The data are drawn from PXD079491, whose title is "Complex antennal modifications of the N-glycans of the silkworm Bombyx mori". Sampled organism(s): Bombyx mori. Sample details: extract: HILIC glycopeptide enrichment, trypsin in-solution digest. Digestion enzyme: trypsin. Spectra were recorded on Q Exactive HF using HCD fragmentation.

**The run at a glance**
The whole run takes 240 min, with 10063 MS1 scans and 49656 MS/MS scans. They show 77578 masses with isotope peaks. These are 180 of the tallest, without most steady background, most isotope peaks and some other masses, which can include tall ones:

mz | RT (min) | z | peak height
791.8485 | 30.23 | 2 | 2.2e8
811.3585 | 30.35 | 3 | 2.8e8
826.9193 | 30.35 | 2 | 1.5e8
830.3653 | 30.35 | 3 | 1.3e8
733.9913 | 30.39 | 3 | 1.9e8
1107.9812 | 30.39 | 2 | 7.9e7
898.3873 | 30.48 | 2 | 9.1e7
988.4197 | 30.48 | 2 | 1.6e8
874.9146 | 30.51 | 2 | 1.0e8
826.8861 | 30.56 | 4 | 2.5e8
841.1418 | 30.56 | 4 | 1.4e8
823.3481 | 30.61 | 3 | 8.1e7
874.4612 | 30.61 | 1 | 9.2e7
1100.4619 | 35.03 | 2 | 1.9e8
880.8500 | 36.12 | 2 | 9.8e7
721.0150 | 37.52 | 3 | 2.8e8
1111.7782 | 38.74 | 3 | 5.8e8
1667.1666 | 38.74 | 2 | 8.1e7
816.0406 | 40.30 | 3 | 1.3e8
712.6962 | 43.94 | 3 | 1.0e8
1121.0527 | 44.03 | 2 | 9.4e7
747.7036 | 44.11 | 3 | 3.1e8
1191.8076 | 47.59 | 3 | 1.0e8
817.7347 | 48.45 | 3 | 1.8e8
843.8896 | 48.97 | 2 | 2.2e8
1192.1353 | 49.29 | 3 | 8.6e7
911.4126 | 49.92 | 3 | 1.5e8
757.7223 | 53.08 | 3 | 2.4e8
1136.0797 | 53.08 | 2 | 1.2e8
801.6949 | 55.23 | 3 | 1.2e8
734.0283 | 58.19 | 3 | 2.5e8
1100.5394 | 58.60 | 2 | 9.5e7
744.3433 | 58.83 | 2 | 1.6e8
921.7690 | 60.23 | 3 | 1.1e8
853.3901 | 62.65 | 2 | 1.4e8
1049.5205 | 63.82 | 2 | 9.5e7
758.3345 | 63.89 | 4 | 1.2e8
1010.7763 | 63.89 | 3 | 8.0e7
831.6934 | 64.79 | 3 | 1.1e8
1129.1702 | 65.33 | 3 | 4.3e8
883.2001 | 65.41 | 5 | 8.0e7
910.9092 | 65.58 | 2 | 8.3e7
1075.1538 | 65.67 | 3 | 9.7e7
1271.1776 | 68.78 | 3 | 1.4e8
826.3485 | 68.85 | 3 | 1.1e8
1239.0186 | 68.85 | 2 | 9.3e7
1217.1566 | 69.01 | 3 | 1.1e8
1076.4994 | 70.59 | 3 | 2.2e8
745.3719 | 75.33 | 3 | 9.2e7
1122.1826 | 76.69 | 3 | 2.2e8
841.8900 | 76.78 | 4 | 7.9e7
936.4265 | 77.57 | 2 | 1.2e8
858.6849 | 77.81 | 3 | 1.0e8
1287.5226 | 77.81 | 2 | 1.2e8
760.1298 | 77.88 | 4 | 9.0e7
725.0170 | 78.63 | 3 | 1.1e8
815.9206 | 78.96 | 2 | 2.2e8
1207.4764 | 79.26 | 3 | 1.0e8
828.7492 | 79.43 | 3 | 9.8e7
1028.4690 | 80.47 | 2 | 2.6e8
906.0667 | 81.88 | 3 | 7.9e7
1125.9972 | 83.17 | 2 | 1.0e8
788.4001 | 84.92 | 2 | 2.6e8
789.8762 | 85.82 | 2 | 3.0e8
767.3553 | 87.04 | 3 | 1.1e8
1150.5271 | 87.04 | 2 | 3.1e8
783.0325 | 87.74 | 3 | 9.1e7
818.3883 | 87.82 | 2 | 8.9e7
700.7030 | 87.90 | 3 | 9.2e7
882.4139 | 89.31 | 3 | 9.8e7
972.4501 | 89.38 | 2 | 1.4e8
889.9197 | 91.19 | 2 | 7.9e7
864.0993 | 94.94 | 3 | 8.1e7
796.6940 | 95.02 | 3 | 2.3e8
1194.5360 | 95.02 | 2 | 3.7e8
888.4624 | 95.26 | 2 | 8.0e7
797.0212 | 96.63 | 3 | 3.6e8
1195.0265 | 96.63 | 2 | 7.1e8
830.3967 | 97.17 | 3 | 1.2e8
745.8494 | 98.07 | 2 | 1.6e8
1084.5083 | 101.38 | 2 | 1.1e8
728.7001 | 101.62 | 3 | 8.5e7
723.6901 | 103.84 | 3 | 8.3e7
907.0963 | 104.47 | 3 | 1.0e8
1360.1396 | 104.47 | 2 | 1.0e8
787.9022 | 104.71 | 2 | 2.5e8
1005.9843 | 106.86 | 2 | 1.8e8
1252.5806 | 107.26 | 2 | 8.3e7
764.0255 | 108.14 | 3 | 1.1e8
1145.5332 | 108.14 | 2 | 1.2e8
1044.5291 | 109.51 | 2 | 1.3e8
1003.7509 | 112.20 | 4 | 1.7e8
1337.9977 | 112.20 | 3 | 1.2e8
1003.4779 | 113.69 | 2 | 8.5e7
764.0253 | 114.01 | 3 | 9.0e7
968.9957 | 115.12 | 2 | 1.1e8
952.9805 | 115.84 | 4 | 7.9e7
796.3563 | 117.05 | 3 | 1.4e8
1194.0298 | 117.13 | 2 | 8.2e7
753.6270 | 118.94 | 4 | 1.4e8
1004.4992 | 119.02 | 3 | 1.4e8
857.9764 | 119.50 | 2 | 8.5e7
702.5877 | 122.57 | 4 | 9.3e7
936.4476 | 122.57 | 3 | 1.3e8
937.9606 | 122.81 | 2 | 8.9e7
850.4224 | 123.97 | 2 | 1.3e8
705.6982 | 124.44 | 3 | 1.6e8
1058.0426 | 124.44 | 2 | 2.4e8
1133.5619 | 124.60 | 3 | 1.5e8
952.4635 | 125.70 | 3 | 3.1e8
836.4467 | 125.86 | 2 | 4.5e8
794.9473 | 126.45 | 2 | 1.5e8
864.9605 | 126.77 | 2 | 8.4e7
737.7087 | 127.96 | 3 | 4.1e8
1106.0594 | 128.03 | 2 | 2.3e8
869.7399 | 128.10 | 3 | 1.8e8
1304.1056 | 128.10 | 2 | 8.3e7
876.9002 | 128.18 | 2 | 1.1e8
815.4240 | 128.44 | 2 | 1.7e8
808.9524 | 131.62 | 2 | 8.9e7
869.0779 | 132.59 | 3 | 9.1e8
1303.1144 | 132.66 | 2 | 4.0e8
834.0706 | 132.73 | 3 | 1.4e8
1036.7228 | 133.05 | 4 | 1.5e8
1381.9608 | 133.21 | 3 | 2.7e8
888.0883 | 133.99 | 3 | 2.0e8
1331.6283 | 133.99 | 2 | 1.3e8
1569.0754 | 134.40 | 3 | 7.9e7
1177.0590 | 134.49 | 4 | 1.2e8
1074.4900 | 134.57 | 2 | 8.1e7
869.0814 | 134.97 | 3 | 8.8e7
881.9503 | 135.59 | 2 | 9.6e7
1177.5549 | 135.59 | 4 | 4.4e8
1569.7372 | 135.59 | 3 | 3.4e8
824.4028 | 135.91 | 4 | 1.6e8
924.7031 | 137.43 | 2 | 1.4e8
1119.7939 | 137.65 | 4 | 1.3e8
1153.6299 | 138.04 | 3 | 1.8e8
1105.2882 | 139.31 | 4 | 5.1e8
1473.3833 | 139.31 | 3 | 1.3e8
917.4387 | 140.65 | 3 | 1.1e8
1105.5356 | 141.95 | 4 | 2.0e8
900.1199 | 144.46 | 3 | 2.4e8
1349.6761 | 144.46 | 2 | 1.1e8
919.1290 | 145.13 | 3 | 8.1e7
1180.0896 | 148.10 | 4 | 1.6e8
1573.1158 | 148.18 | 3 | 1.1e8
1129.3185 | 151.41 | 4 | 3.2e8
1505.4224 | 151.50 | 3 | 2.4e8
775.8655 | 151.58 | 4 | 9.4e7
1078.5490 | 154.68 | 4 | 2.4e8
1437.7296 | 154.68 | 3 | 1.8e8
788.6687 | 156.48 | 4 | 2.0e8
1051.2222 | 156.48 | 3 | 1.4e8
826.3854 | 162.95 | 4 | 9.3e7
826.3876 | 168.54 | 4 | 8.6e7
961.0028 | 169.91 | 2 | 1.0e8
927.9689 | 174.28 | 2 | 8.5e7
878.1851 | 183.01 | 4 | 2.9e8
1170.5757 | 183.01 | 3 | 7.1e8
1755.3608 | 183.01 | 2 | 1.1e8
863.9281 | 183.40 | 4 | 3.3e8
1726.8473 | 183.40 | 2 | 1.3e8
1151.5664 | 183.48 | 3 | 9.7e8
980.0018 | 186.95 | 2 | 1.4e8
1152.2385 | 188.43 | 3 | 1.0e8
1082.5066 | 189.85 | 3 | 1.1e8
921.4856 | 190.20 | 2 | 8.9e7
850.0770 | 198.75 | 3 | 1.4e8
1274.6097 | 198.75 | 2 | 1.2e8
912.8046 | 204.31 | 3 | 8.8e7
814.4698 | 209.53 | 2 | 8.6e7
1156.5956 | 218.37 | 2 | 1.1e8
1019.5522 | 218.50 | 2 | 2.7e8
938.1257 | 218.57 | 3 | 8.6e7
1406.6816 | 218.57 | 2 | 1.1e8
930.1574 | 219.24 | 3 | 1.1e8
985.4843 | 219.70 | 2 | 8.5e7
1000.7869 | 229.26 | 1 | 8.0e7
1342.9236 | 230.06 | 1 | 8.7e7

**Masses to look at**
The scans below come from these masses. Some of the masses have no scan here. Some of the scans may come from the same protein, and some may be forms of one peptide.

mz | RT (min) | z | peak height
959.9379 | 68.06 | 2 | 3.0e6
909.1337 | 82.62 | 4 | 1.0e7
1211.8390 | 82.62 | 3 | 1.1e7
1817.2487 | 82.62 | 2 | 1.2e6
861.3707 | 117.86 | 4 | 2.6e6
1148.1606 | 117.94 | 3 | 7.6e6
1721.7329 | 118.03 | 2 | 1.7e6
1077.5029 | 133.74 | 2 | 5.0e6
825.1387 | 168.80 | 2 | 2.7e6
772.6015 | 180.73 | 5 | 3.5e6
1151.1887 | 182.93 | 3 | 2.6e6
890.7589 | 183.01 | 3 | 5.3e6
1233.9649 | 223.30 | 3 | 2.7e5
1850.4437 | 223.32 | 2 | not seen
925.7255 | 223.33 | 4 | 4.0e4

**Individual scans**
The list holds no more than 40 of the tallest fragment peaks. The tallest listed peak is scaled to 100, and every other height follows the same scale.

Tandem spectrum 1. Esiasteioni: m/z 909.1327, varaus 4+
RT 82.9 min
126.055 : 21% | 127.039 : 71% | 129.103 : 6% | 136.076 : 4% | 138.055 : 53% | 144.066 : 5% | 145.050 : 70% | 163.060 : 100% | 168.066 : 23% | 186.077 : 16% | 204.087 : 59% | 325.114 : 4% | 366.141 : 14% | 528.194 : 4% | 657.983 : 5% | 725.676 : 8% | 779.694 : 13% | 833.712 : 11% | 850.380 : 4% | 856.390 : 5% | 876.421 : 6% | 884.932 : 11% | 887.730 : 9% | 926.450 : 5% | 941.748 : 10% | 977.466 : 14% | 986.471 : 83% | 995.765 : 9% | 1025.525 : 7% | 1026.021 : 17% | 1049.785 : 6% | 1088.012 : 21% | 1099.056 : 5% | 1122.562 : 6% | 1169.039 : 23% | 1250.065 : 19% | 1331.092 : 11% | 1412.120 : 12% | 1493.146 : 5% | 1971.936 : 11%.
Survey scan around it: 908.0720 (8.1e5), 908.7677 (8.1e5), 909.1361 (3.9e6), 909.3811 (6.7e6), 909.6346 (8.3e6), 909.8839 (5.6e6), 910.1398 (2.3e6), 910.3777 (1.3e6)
Potential peptides: unidentified

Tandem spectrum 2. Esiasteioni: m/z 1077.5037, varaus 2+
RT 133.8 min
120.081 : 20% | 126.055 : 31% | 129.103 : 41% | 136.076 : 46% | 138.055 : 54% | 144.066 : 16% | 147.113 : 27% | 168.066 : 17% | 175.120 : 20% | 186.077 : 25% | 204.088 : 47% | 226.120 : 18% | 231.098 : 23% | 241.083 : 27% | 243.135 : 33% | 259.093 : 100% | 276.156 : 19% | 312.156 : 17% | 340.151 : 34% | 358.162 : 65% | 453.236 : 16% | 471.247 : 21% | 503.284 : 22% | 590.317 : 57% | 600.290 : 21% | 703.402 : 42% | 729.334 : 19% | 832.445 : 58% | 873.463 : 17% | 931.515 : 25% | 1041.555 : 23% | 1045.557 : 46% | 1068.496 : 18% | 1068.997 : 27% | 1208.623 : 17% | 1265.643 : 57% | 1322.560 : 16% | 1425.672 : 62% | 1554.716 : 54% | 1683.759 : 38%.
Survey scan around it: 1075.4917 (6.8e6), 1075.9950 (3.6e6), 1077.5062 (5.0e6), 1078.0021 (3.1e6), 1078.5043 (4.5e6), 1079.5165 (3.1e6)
Potential peptides:
1) EEVLEEC[Carbamidomethyl]GYNVELSNLEK (0.99)
From: Uridine diphosphate glucose pyrophosphatase NUDT14 (101741144, A0A8R2M7W0)
Fragment assignments:
129.103 y1-H2O
136.076 Y immonium
147.113 y1
231.098 a2
241.083 b2-H2O
243.135 int. LE
259.093 b2
276.156 y2
340.151 b3-H2O
358.162 b3
453.236 b4-H2O
471.247 b4
503.284 y4
590.317 y5
600.290 b5
703.402 y6
729.334 b6
832.445 y7
931.515 y8
1045.557 y9
1068.496 p-H2O 2+
1068.997 p-NH3 2+
1208.623 y10
1265.643 y11
1322.560 b11
1425.672 y12
1554.716 y13
1683.759 y14

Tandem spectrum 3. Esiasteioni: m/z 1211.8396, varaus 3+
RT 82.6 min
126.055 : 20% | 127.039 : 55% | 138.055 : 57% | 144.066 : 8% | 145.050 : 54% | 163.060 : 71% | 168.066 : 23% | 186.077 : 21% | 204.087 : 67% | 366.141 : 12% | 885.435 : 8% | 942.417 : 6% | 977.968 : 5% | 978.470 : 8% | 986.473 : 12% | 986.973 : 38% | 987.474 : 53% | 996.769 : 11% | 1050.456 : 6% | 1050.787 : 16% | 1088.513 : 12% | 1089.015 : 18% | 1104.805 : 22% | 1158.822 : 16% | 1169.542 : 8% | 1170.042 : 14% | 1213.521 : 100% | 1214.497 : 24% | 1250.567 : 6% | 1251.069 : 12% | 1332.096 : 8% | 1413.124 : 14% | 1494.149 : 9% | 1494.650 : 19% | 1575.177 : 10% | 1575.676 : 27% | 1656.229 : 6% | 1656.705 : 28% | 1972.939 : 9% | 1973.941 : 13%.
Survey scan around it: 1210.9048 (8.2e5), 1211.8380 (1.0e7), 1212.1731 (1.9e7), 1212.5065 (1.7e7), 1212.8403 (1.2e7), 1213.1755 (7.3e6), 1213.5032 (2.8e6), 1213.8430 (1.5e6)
Potential peptides: none found

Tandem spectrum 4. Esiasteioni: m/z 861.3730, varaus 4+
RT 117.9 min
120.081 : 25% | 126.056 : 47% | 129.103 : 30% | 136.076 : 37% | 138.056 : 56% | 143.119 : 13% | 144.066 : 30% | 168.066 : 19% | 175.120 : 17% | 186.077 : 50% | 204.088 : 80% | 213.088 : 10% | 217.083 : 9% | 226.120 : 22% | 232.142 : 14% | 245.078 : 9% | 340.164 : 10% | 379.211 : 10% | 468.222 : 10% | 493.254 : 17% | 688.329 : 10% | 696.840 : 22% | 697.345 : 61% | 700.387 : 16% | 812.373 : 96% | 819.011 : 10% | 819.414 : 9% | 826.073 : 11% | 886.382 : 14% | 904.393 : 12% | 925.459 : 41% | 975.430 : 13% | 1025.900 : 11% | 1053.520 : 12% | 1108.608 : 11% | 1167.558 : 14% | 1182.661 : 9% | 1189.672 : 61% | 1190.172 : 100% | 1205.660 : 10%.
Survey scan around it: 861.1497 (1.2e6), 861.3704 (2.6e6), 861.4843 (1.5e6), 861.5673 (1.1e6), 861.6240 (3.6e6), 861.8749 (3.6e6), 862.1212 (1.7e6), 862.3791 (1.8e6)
Potential peptides:
1) ETEDKETAAQSEEEDENDPQNQIDGFNFGR (0.90)
From: UDP-glucose:glycoprotein glucosyltransferase (A0A8R2R505)
Fragment assignments:
120.081 F immonium
175.120 y1
213.088 b2-H2O
232.142 y2
340.164 int. PQN
379.211 y3
468.222 int. PQNQ
493.254 y4
688.329 y12-NH3 2+
696.840 y12 2+
697.345 y6
812.373 y7
886.382 b8-H2O
904.393 b8
925.459 y8
975.430 b9
1025.900 b18 2+
1053.520 y9
1167.558 y10

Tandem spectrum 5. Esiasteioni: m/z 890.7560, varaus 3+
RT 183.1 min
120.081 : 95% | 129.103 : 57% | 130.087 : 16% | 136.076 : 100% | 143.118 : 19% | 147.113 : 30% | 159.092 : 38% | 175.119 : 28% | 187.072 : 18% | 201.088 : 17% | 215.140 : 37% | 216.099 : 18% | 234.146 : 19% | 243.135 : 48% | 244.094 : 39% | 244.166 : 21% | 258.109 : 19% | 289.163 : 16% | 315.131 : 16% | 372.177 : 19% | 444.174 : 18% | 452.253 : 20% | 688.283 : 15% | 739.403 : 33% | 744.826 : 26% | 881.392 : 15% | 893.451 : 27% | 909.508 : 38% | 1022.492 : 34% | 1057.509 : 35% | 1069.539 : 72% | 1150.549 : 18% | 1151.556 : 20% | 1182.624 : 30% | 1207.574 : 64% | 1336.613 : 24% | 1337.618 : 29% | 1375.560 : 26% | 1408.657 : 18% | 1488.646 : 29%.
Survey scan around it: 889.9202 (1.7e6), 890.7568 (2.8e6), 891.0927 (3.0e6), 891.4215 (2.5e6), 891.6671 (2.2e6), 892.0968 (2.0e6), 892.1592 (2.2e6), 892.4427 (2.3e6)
Potential peptides:
1) ADQELAMYSHDNIIC[Carbamidomethyl]GITSVAFSK (0.99)
From: Heterotrimeric guanine nucleotide-binding protein beta subunit (733012, Q1HPN1)
Fragment assignments:
120.081 F immonium
129.103 y1-H2O
130.087 y1-NH3
136.076 Y immonium
147.113 y1
187.072 b2
215.140 int. IT
216.099 int. DQ-CO
234.146 y2
243.135 int. EL
244.094 int. DQ
258.109 int. QE
315.131 b3
444.174 b4
452.253 y4
688.283 b12 2+
739.403 y7
744.826 b13 2+
881.392 b15 2+
909.508 y9
1057.509 y19 2+
1069.539 y10
1182.624 y11
1375.560 b12
1488.646 b13

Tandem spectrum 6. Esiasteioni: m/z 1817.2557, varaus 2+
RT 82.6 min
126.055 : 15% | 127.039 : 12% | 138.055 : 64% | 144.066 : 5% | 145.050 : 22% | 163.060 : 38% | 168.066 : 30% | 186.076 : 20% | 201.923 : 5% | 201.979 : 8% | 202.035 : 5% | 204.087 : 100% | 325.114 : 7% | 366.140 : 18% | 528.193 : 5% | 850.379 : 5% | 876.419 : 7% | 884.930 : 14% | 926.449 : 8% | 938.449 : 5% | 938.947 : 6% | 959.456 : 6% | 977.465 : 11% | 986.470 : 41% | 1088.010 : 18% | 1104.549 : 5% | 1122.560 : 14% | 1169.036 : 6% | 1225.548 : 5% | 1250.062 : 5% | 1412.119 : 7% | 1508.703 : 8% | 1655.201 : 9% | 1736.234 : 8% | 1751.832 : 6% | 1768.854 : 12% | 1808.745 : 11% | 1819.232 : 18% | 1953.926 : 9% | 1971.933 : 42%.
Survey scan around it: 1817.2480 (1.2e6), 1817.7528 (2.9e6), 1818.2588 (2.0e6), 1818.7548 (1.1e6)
Potential peptides: no peptide assigned

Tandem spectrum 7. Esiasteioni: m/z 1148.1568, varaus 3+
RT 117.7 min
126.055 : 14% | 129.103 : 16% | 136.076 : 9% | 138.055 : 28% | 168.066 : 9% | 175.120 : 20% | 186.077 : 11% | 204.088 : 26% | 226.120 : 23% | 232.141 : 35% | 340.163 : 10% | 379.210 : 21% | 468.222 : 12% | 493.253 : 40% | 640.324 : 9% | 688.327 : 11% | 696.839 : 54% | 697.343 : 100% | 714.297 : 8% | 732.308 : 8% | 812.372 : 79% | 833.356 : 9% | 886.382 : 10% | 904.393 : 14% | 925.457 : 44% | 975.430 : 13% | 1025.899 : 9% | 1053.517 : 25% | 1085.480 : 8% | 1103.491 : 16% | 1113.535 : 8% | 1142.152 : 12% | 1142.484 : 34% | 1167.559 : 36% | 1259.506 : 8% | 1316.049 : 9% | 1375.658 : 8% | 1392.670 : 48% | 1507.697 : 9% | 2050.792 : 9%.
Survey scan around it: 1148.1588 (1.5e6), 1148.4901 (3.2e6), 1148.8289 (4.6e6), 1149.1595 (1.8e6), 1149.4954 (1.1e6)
Same neutral mass as scan 4, in a different charge state and at about the same time. Shared peaks include scan 4's y3, y4, y6, y7, y8, y9, y10 and y12 2+.
Potential peptides:
1) ETEDKETAAQSEEEDENDPQNQIDGFNFGR (0.99)
From: UDP-glucose:glycoprotein glucosyltransferase (A0A8R2R505)
Fragment assignments:
175.120 y1
226.120 int. PQ
232.141 y2
340.163 int. PQN
379.210 y3
468.222 int. PQNQ
493.253 y4
640.324 y5
688.327 y12-NH3 2+
696.839 y12 2+
697.343 y6
714.297 b6-H2O
732.308 b6
812.372 y7
833.356 b7
886.382 b8-H2O
904.393 b8
925.457 y8
975.430 b9
1025.899 b18 2+
1053.517 y9
1085.480 b10-H2O
1103.491 b10
1142.152 p-H2O 3+
1142.484 p-NH3 3+
1167.559 y10
1259.506 b22 2+
1316.049 b23 2+
1392.670 y12
1507.697 y13
2050.792 b18

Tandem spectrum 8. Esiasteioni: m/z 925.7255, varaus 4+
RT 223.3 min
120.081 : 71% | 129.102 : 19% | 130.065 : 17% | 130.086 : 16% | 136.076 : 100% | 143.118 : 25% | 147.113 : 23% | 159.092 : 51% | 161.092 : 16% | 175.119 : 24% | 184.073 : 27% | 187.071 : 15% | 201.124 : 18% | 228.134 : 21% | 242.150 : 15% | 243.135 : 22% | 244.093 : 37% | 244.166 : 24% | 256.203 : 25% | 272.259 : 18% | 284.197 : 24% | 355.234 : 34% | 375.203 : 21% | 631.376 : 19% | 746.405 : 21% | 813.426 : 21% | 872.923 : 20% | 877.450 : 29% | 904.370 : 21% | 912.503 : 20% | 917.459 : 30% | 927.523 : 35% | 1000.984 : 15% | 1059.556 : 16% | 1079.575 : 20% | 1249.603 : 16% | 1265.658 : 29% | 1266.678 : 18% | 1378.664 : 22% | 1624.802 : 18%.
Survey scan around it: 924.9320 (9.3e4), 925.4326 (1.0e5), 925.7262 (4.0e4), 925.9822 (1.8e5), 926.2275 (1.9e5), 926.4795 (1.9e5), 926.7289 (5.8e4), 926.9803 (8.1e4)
Potential peptides:
1) WEATPIVLELAEYLAGESSDLFWSFVDGINSLK (0.60)
From: UDP-glucose:glycoprotein glucosyltransferase (A0A8R2R505), if the peptide is right
Fragment assignments:
120.081 F immonium
129.102 y1-H2O
130.086 y1-NH3
136.076 Y immonium
147.113 y1
159.092 W immonium
242.150 int. LAG
631.376 y6
746.405 y7
1000.984 y18 2+
1079.575 y10
1265.658 y11

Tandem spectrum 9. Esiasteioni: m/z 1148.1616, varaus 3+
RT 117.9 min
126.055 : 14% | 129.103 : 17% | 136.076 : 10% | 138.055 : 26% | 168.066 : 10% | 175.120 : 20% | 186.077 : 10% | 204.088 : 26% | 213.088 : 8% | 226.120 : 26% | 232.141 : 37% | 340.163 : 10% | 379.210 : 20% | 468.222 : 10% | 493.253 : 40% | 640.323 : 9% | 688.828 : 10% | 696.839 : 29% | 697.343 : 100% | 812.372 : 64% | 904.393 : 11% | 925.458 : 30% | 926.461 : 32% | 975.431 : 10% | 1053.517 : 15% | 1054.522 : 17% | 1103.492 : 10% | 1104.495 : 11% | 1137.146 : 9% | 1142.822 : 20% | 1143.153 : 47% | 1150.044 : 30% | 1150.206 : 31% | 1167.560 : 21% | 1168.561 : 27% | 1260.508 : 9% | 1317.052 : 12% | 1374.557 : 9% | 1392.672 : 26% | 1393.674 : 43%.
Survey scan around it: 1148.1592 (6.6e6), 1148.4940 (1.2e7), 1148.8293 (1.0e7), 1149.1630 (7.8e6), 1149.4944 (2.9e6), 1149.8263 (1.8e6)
Same neutral mass as scan 4, in a different charge state and at about the same time. Shared peaks include that scan's y3, y4, y6, y7, y8, y9, y10 and y12 2+.
Potential peptides:
1) ETEDKETAAQSEEEDENDPQNQIDGFNFGR (0.90)
From: UDP-glucose:glycoprotein glucosyltransferase (A0A8R2R505)
Fragment assignments:
175.120 y1
213.088 b2-H2O
226.120 int. PQ
232.141 y2
340.163 int. PQN
379.210 y3
468.222 int. PQNQ
493.253 y4
640.323 y5
696.839 y12 2+
697.343 y6
812.372 y7
904.393 b8
925.458 y8
926.461 y8 M+1
975.431 b9
1053.517 y9
1054.522 y9 M+1
1103.492 b10
1104.495 b10 M+1
1167.560 y10
1168.561 y10 M+1
1392.672 y12
1393.674 y12 M+1

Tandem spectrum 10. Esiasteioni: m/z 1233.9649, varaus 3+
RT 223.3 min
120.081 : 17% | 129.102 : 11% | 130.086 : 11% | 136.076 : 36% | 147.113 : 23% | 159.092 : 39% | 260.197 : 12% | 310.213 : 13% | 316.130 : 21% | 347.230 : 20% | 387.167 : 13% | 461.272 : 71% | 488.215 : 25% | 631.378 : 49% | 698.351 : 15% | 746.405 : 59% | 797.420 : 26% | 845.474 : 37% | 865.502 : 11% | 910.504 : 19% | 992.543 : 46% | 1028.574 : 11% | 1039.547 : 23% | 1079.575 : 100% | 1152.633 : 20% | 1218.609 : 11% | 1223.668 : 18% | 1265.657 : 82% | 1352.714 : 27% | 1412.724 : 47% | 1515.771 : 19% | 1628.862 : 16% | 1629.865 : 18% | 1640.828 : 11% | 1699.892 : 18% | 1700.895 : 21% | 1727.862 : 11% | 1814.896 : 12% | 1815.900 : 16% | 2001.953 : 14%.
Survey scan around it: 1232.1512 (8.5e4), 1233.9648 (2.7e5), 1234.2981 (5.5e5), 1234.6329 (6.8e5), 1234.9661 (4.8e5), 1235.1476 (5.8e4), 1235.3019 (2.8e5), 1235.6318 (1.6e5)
Potential peptides:
1) WEATPIVLELAEYLAGESSDLFWSFVDGINSLK (0.99)
From: UDP-glucose:glycoprotein glucosyltransferase (A0A8R2R505)
Fragment assignments:
120.081 F immonium
129.102 y1-H2O
130.086 y1-NH3
136.076 Y immonium
147.113 y1
159.092 W immonium
260.197 y2
310.213 int. PIV
316.130 b2
347.230 y3
387.167 b3
461.272 y4
488.215 b4
631.378 y6
698.351 b6
746.405 y7
797.420 b7
845.474 y8
910.504 b8
992.543 y9
1039.547 b9
1079.575 y10
1152.633 b10
1223.668 b11
1265.657 y11
1352.714 b12
1412.724 y12
1515.771 b13
1628.862 b14
1629.865 b14 M+1
1640.828 y14
1699.892 b15
1700.895 b15 M+1
1727.862 y15
1814.896 y16
1815.900 y16 M+1

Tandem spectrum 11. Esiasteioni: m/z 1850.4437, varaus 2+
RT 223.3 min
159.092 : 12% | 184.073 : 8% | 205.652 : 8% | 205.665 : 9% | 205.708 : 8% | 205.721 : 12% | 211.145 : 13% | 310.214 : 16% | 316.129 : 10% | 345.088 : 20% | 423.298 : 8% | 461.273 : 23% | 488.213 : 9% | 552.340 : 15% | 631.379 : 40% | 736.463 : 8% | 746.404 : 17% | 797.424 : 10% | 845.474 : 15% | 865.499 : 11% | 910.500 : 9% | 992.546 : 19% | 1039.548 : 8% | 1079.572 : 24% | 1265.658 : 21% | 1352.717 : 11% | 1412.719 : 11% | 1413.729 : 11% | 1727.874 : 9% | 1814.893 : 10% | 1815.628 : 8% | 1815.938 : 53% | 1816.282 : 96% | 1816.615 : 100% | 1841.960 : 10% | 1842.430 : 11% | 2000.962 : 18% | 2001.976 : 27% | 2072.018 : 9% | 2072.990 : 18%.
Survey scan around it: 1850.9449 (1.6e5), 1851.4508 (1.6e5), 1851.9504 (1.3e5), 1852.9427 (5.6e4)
The same neutral mass as scan 10, at another charge and at about the same time. The peaks in common include that scan's y7, y8, y9, y10, y11, y12, y15 and y16.
Potential peptides:
1) WEATPIVLELAEYLAGESSDLFWSFVDGINSLK (0.99)
From: UDP-glucose:glycoprotein glucosyltransferase (A0A8R2R505)
Fragment assignments:
159.092 W immonium
310.214 int. PIV
316.129 b2
423.298 int. PIVL
461.273 y4
488.213 b4
552.340 int. PIVLE
631.379 y6
746.404 y7
797.424 b7
845.474 y8
910.500 b8
992.546 y9
1039.548 b9
1079.572 y10
1265.658 y11
1352.717 b12
1412.719 y12
1413.729 y12 M+1
1727.874 y15
1814.893 y16
2000.962 y18
2001.976 y18 M+1
2072.018 y19

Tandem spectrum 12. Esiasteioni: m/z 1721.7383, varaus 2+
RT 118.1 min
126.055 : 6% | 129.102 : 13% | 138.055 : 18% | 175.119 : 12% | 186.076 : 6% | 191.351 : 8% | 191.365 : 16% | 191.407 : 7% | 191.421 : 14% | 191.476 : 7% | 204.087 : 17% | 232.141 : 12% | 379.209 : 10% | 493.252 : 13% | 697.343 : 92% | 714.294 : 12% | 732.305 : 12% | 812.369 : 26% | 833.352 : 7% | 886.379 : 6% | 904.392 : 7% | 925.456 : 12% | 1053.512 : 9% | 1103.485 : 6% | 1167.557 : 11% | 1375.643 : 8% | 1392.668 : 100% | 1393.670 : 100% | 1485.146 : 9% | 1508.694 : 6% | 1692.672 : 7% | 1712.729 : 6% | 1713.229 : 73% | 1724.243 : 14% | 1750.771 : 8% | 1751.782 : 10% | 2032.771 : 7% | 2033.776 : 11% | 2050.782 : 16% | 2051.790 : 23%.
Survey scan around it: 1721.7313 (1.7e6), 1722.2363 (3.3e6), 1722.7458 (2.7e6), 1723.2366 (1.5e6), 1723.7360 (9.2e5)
The same neutral mass as scan 4, at another charge and at about the same time. The peaks in common include that scan's y2, y3, y4, y6, y7, y8, y9 and y10.
Potential peptides:
1) ETEDKETAAQSEEEDENDPQNQIDGFNFGR (0.99)
From: UDP-glucose:glycoprotein glucosyltransferase (A0A8R2R505)
Fragment assignments:
175.119 y1
232.141 y2
379.209 y3
493.252 y4
697.343 y6
714.294 b6-H2O
732.305 b6
812.369 y7
833.352 b7
886.379 b8-H2O
904.392 b8
925.456 y8
1053.512 y9
1103.485 b10
1167.557 y10
1375.643 y12-NH3
1392.668 y12
1393.670 y12 M+1
1692.672 b15
1712.729 p-H2O 2+
1750.771 y15
1751.782 y15 M+1
2032.771 b18-H2O
2033.776 b18-NH3
2050.782 b18
2051.790 b18 M+1

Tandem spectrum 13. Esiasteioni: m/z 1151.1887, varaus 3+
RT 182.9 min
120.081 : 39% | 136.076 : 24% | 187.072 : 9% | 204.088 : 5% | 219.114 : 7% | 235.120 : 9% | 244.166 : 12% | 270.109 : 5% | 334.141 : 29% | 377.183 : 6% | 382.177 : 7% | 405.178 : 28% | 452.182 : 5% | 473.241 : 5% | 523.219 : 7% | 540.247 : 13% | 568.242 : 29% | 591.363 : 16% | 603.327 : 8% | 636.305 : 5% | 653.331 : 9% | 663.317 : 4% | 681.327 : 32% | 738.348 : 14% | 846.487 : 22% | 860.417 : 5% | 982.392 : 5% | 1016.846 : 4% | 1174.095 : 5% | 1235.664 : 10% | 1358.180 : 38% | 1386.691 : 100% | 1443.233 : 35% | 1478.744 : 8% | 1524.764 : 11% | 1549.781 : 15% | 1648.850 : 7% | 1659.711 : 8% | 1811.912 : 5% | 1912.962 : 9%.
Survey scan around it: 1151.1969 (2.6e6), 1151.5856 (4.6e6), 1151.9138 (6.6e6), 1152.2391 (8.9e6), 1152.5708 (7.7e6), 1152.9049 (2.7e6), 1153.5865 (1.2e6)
Potential peptides:
1) QTFPGHESDINAVTFFPSGFAFATGSDDATC[Carbamidomethyl]R at M+1 (0.30)
2) QTFPGHESDIN[Deamidated]AVTFFPSGFAFATGSDDATC[Carbamidomethyl]R (0.15)
The 1 Da shift has two readings: isotope or deamidation.
From: Heterotrimeric guanine nucleotide-binding protein beta subunit (733012, Q1HPN1), if the peptide is right
Fragment assignments, assuming the first:
120.081 F immonium
377.183 b3
982.392 y9
1659.711 y16

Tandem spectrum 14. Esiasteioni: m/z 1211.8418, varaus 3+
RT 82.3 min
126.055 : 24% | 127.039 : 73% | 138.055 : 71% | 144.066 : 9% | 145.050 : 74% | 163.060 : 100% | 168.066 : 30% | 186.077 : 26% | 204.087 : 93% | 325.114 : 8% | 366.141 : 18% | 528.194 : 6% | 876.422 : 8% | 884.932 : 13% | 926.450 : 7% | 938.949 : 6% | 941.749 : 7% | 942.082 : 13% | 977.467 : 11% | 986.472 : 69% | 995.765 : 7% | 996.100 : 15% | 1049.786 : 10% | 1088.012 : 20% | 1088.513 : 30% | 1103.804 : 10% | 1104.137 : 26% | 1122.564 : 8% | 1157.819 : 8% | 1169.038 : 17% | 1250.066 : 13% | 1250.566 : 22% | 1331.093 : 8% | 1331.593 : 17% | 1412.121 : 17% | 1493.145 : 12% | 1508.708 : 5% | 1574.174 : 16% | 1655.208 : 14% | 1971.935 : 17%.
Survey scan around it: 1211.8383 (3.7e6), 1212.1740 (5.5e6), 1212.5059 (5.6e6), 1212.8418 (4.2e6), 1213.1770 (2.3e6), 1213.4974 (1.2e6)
Potential peptides:
1) EIYLLDHTHPSSDNK plus an N-glycan near 1865 Da; its composition is open (0.90)
From: UDP-glucose:glycoprotein glucosyltransferase (A0A8R2R505)
Fragment assignments:
138.055 HexNAc fragment oxonium
144.066 HexNAc fragment oxonium
168.066 HexNAc-2H2O oxonium
186.077 HexNAc-H2O oxonium
204.087 HexNAc oxonium
366.141 HexHexNAc oxonium
528.194 Hex2HexNAc oxonium
884.932 Y0 2+
986.472 Y1 2+
1088.012 Y2 2+
1088.513 Y2 2+ M+1
1122.564 b9
1169.038 Y3 2+
1250.066 Y4 2+
1250.566 y11
1331.093 Y5 2+
1331.593 Y5 2+ M+1
1508.708 b13
1971.935 Y1

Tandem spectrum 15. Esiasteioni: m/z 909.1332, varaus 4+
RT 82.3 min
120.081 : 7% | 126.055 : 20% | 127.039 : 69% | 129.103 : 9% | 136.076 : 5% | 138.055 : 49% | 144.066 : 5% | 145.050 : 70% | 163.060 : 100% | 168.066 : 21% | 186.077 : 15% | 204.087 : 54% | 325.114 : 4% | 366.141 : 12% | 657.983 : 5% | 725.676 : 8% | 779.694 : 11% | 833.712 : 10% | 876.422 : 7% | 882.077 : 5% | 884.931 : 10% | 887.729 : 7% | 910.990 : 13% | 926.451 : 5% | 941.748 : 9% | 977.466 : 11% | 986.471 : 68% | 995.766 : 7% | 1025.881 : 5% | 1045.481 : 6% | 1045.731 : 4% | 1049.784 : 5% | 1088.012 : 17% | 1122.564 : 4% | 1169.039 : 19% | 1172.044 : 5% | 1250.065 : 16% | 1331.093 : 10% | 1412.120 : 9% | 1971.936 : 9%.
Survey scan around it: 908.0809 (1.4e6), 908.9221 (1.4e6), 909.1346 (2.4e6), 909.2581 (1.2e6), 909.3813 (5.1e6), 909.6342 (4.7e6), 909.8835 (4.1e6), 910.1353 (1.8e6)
Potential peptides: none found

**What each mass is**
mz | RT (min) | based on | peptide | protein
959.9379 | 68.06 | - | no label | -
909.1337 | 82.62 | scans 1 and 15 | no label | -
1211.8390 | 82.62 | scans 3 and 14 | EIYLLDHTHPSSDNK with an N-glycan of about 1865 Da, composition not settled | UDP-glucose:glycoprotein glucosyltransferase (A0A8R2R505)
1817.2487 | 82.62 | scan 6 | no label | -
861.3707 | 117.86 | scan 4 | ETEDKETAAQSEEEDENDPQNQIDGFNFGR | UDP-glucose:glycoprotein glucosyltransferase (A0A8R2R505)
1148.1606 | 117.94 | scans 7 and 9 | ETEDKETAAQSEEEDENDPQNQIDGFNFGR | UDP-glucose:glycoprotein glucosyltransferase (A0A8R2R505)
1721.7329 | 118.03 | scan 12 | ETEDKETAAQSEEEDENDPQNQIDGFNFGR | UDP-glucose:glycoprotein glucosyltransferase (A0A8R2R505)
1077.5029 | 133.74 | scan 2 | EEVLEEC[Carbamidomethyl]GYNVELSNLEK | Uridine diphosphate glucose pyrophosphatase NUDT14 (A0A8R2M7W0)
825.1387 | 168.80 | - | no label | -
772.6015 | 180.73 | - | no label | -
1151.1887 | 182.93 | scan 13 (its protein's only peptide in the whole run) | QTFPGHESDINAVTFFPSGFAFATGSDDATC[Carbamidomethyl]R at M+1 (only a guess) | Heterotrimeric guanine nucleotide-binding protein beta subunit (Q1HPN1), if the peptide is right (rests on one peptide)
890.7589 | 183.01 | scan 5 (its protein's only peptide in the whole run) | ADQELAMYSHDNIIC[Carbamidomethyl]GITSVAFSK | Heterotrimeric guanine nucleotide-binding protein beta subunit (Q1HPN1) (rests on one peptide)
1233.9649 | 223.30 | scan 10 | WEATPIVLELAEYLAGESSDLFWSFVDGINSLK | UDP-glucose:glycoprotein glucosyltransferase (A0A8R2R505)
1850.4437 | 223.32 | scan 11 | WEATPIVLELAEYLAGESSDLFWSFVDGINSLK | UDP-glucose:glycoprotein glucosyltransferase (A0A8R2R505)
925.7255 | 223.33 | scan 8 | WEATPIVLELAEYLAGESSDLFWSFVDGINSLK (uncertain) | UDP-glucose:glycoprotein glucosyltransferase (A0A8R2R505), if the peptide is right

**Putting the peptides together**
- Scans 4, 7, 9, 10, 11, 12 and 14: 3 peptides of UDP-glucose:glycoprotein glucosyltransferase (A0A8R2R505). These scans cover residues 46-78, 175-189 and 262-291 of its 1567 residues. Scan 8 may belong here too.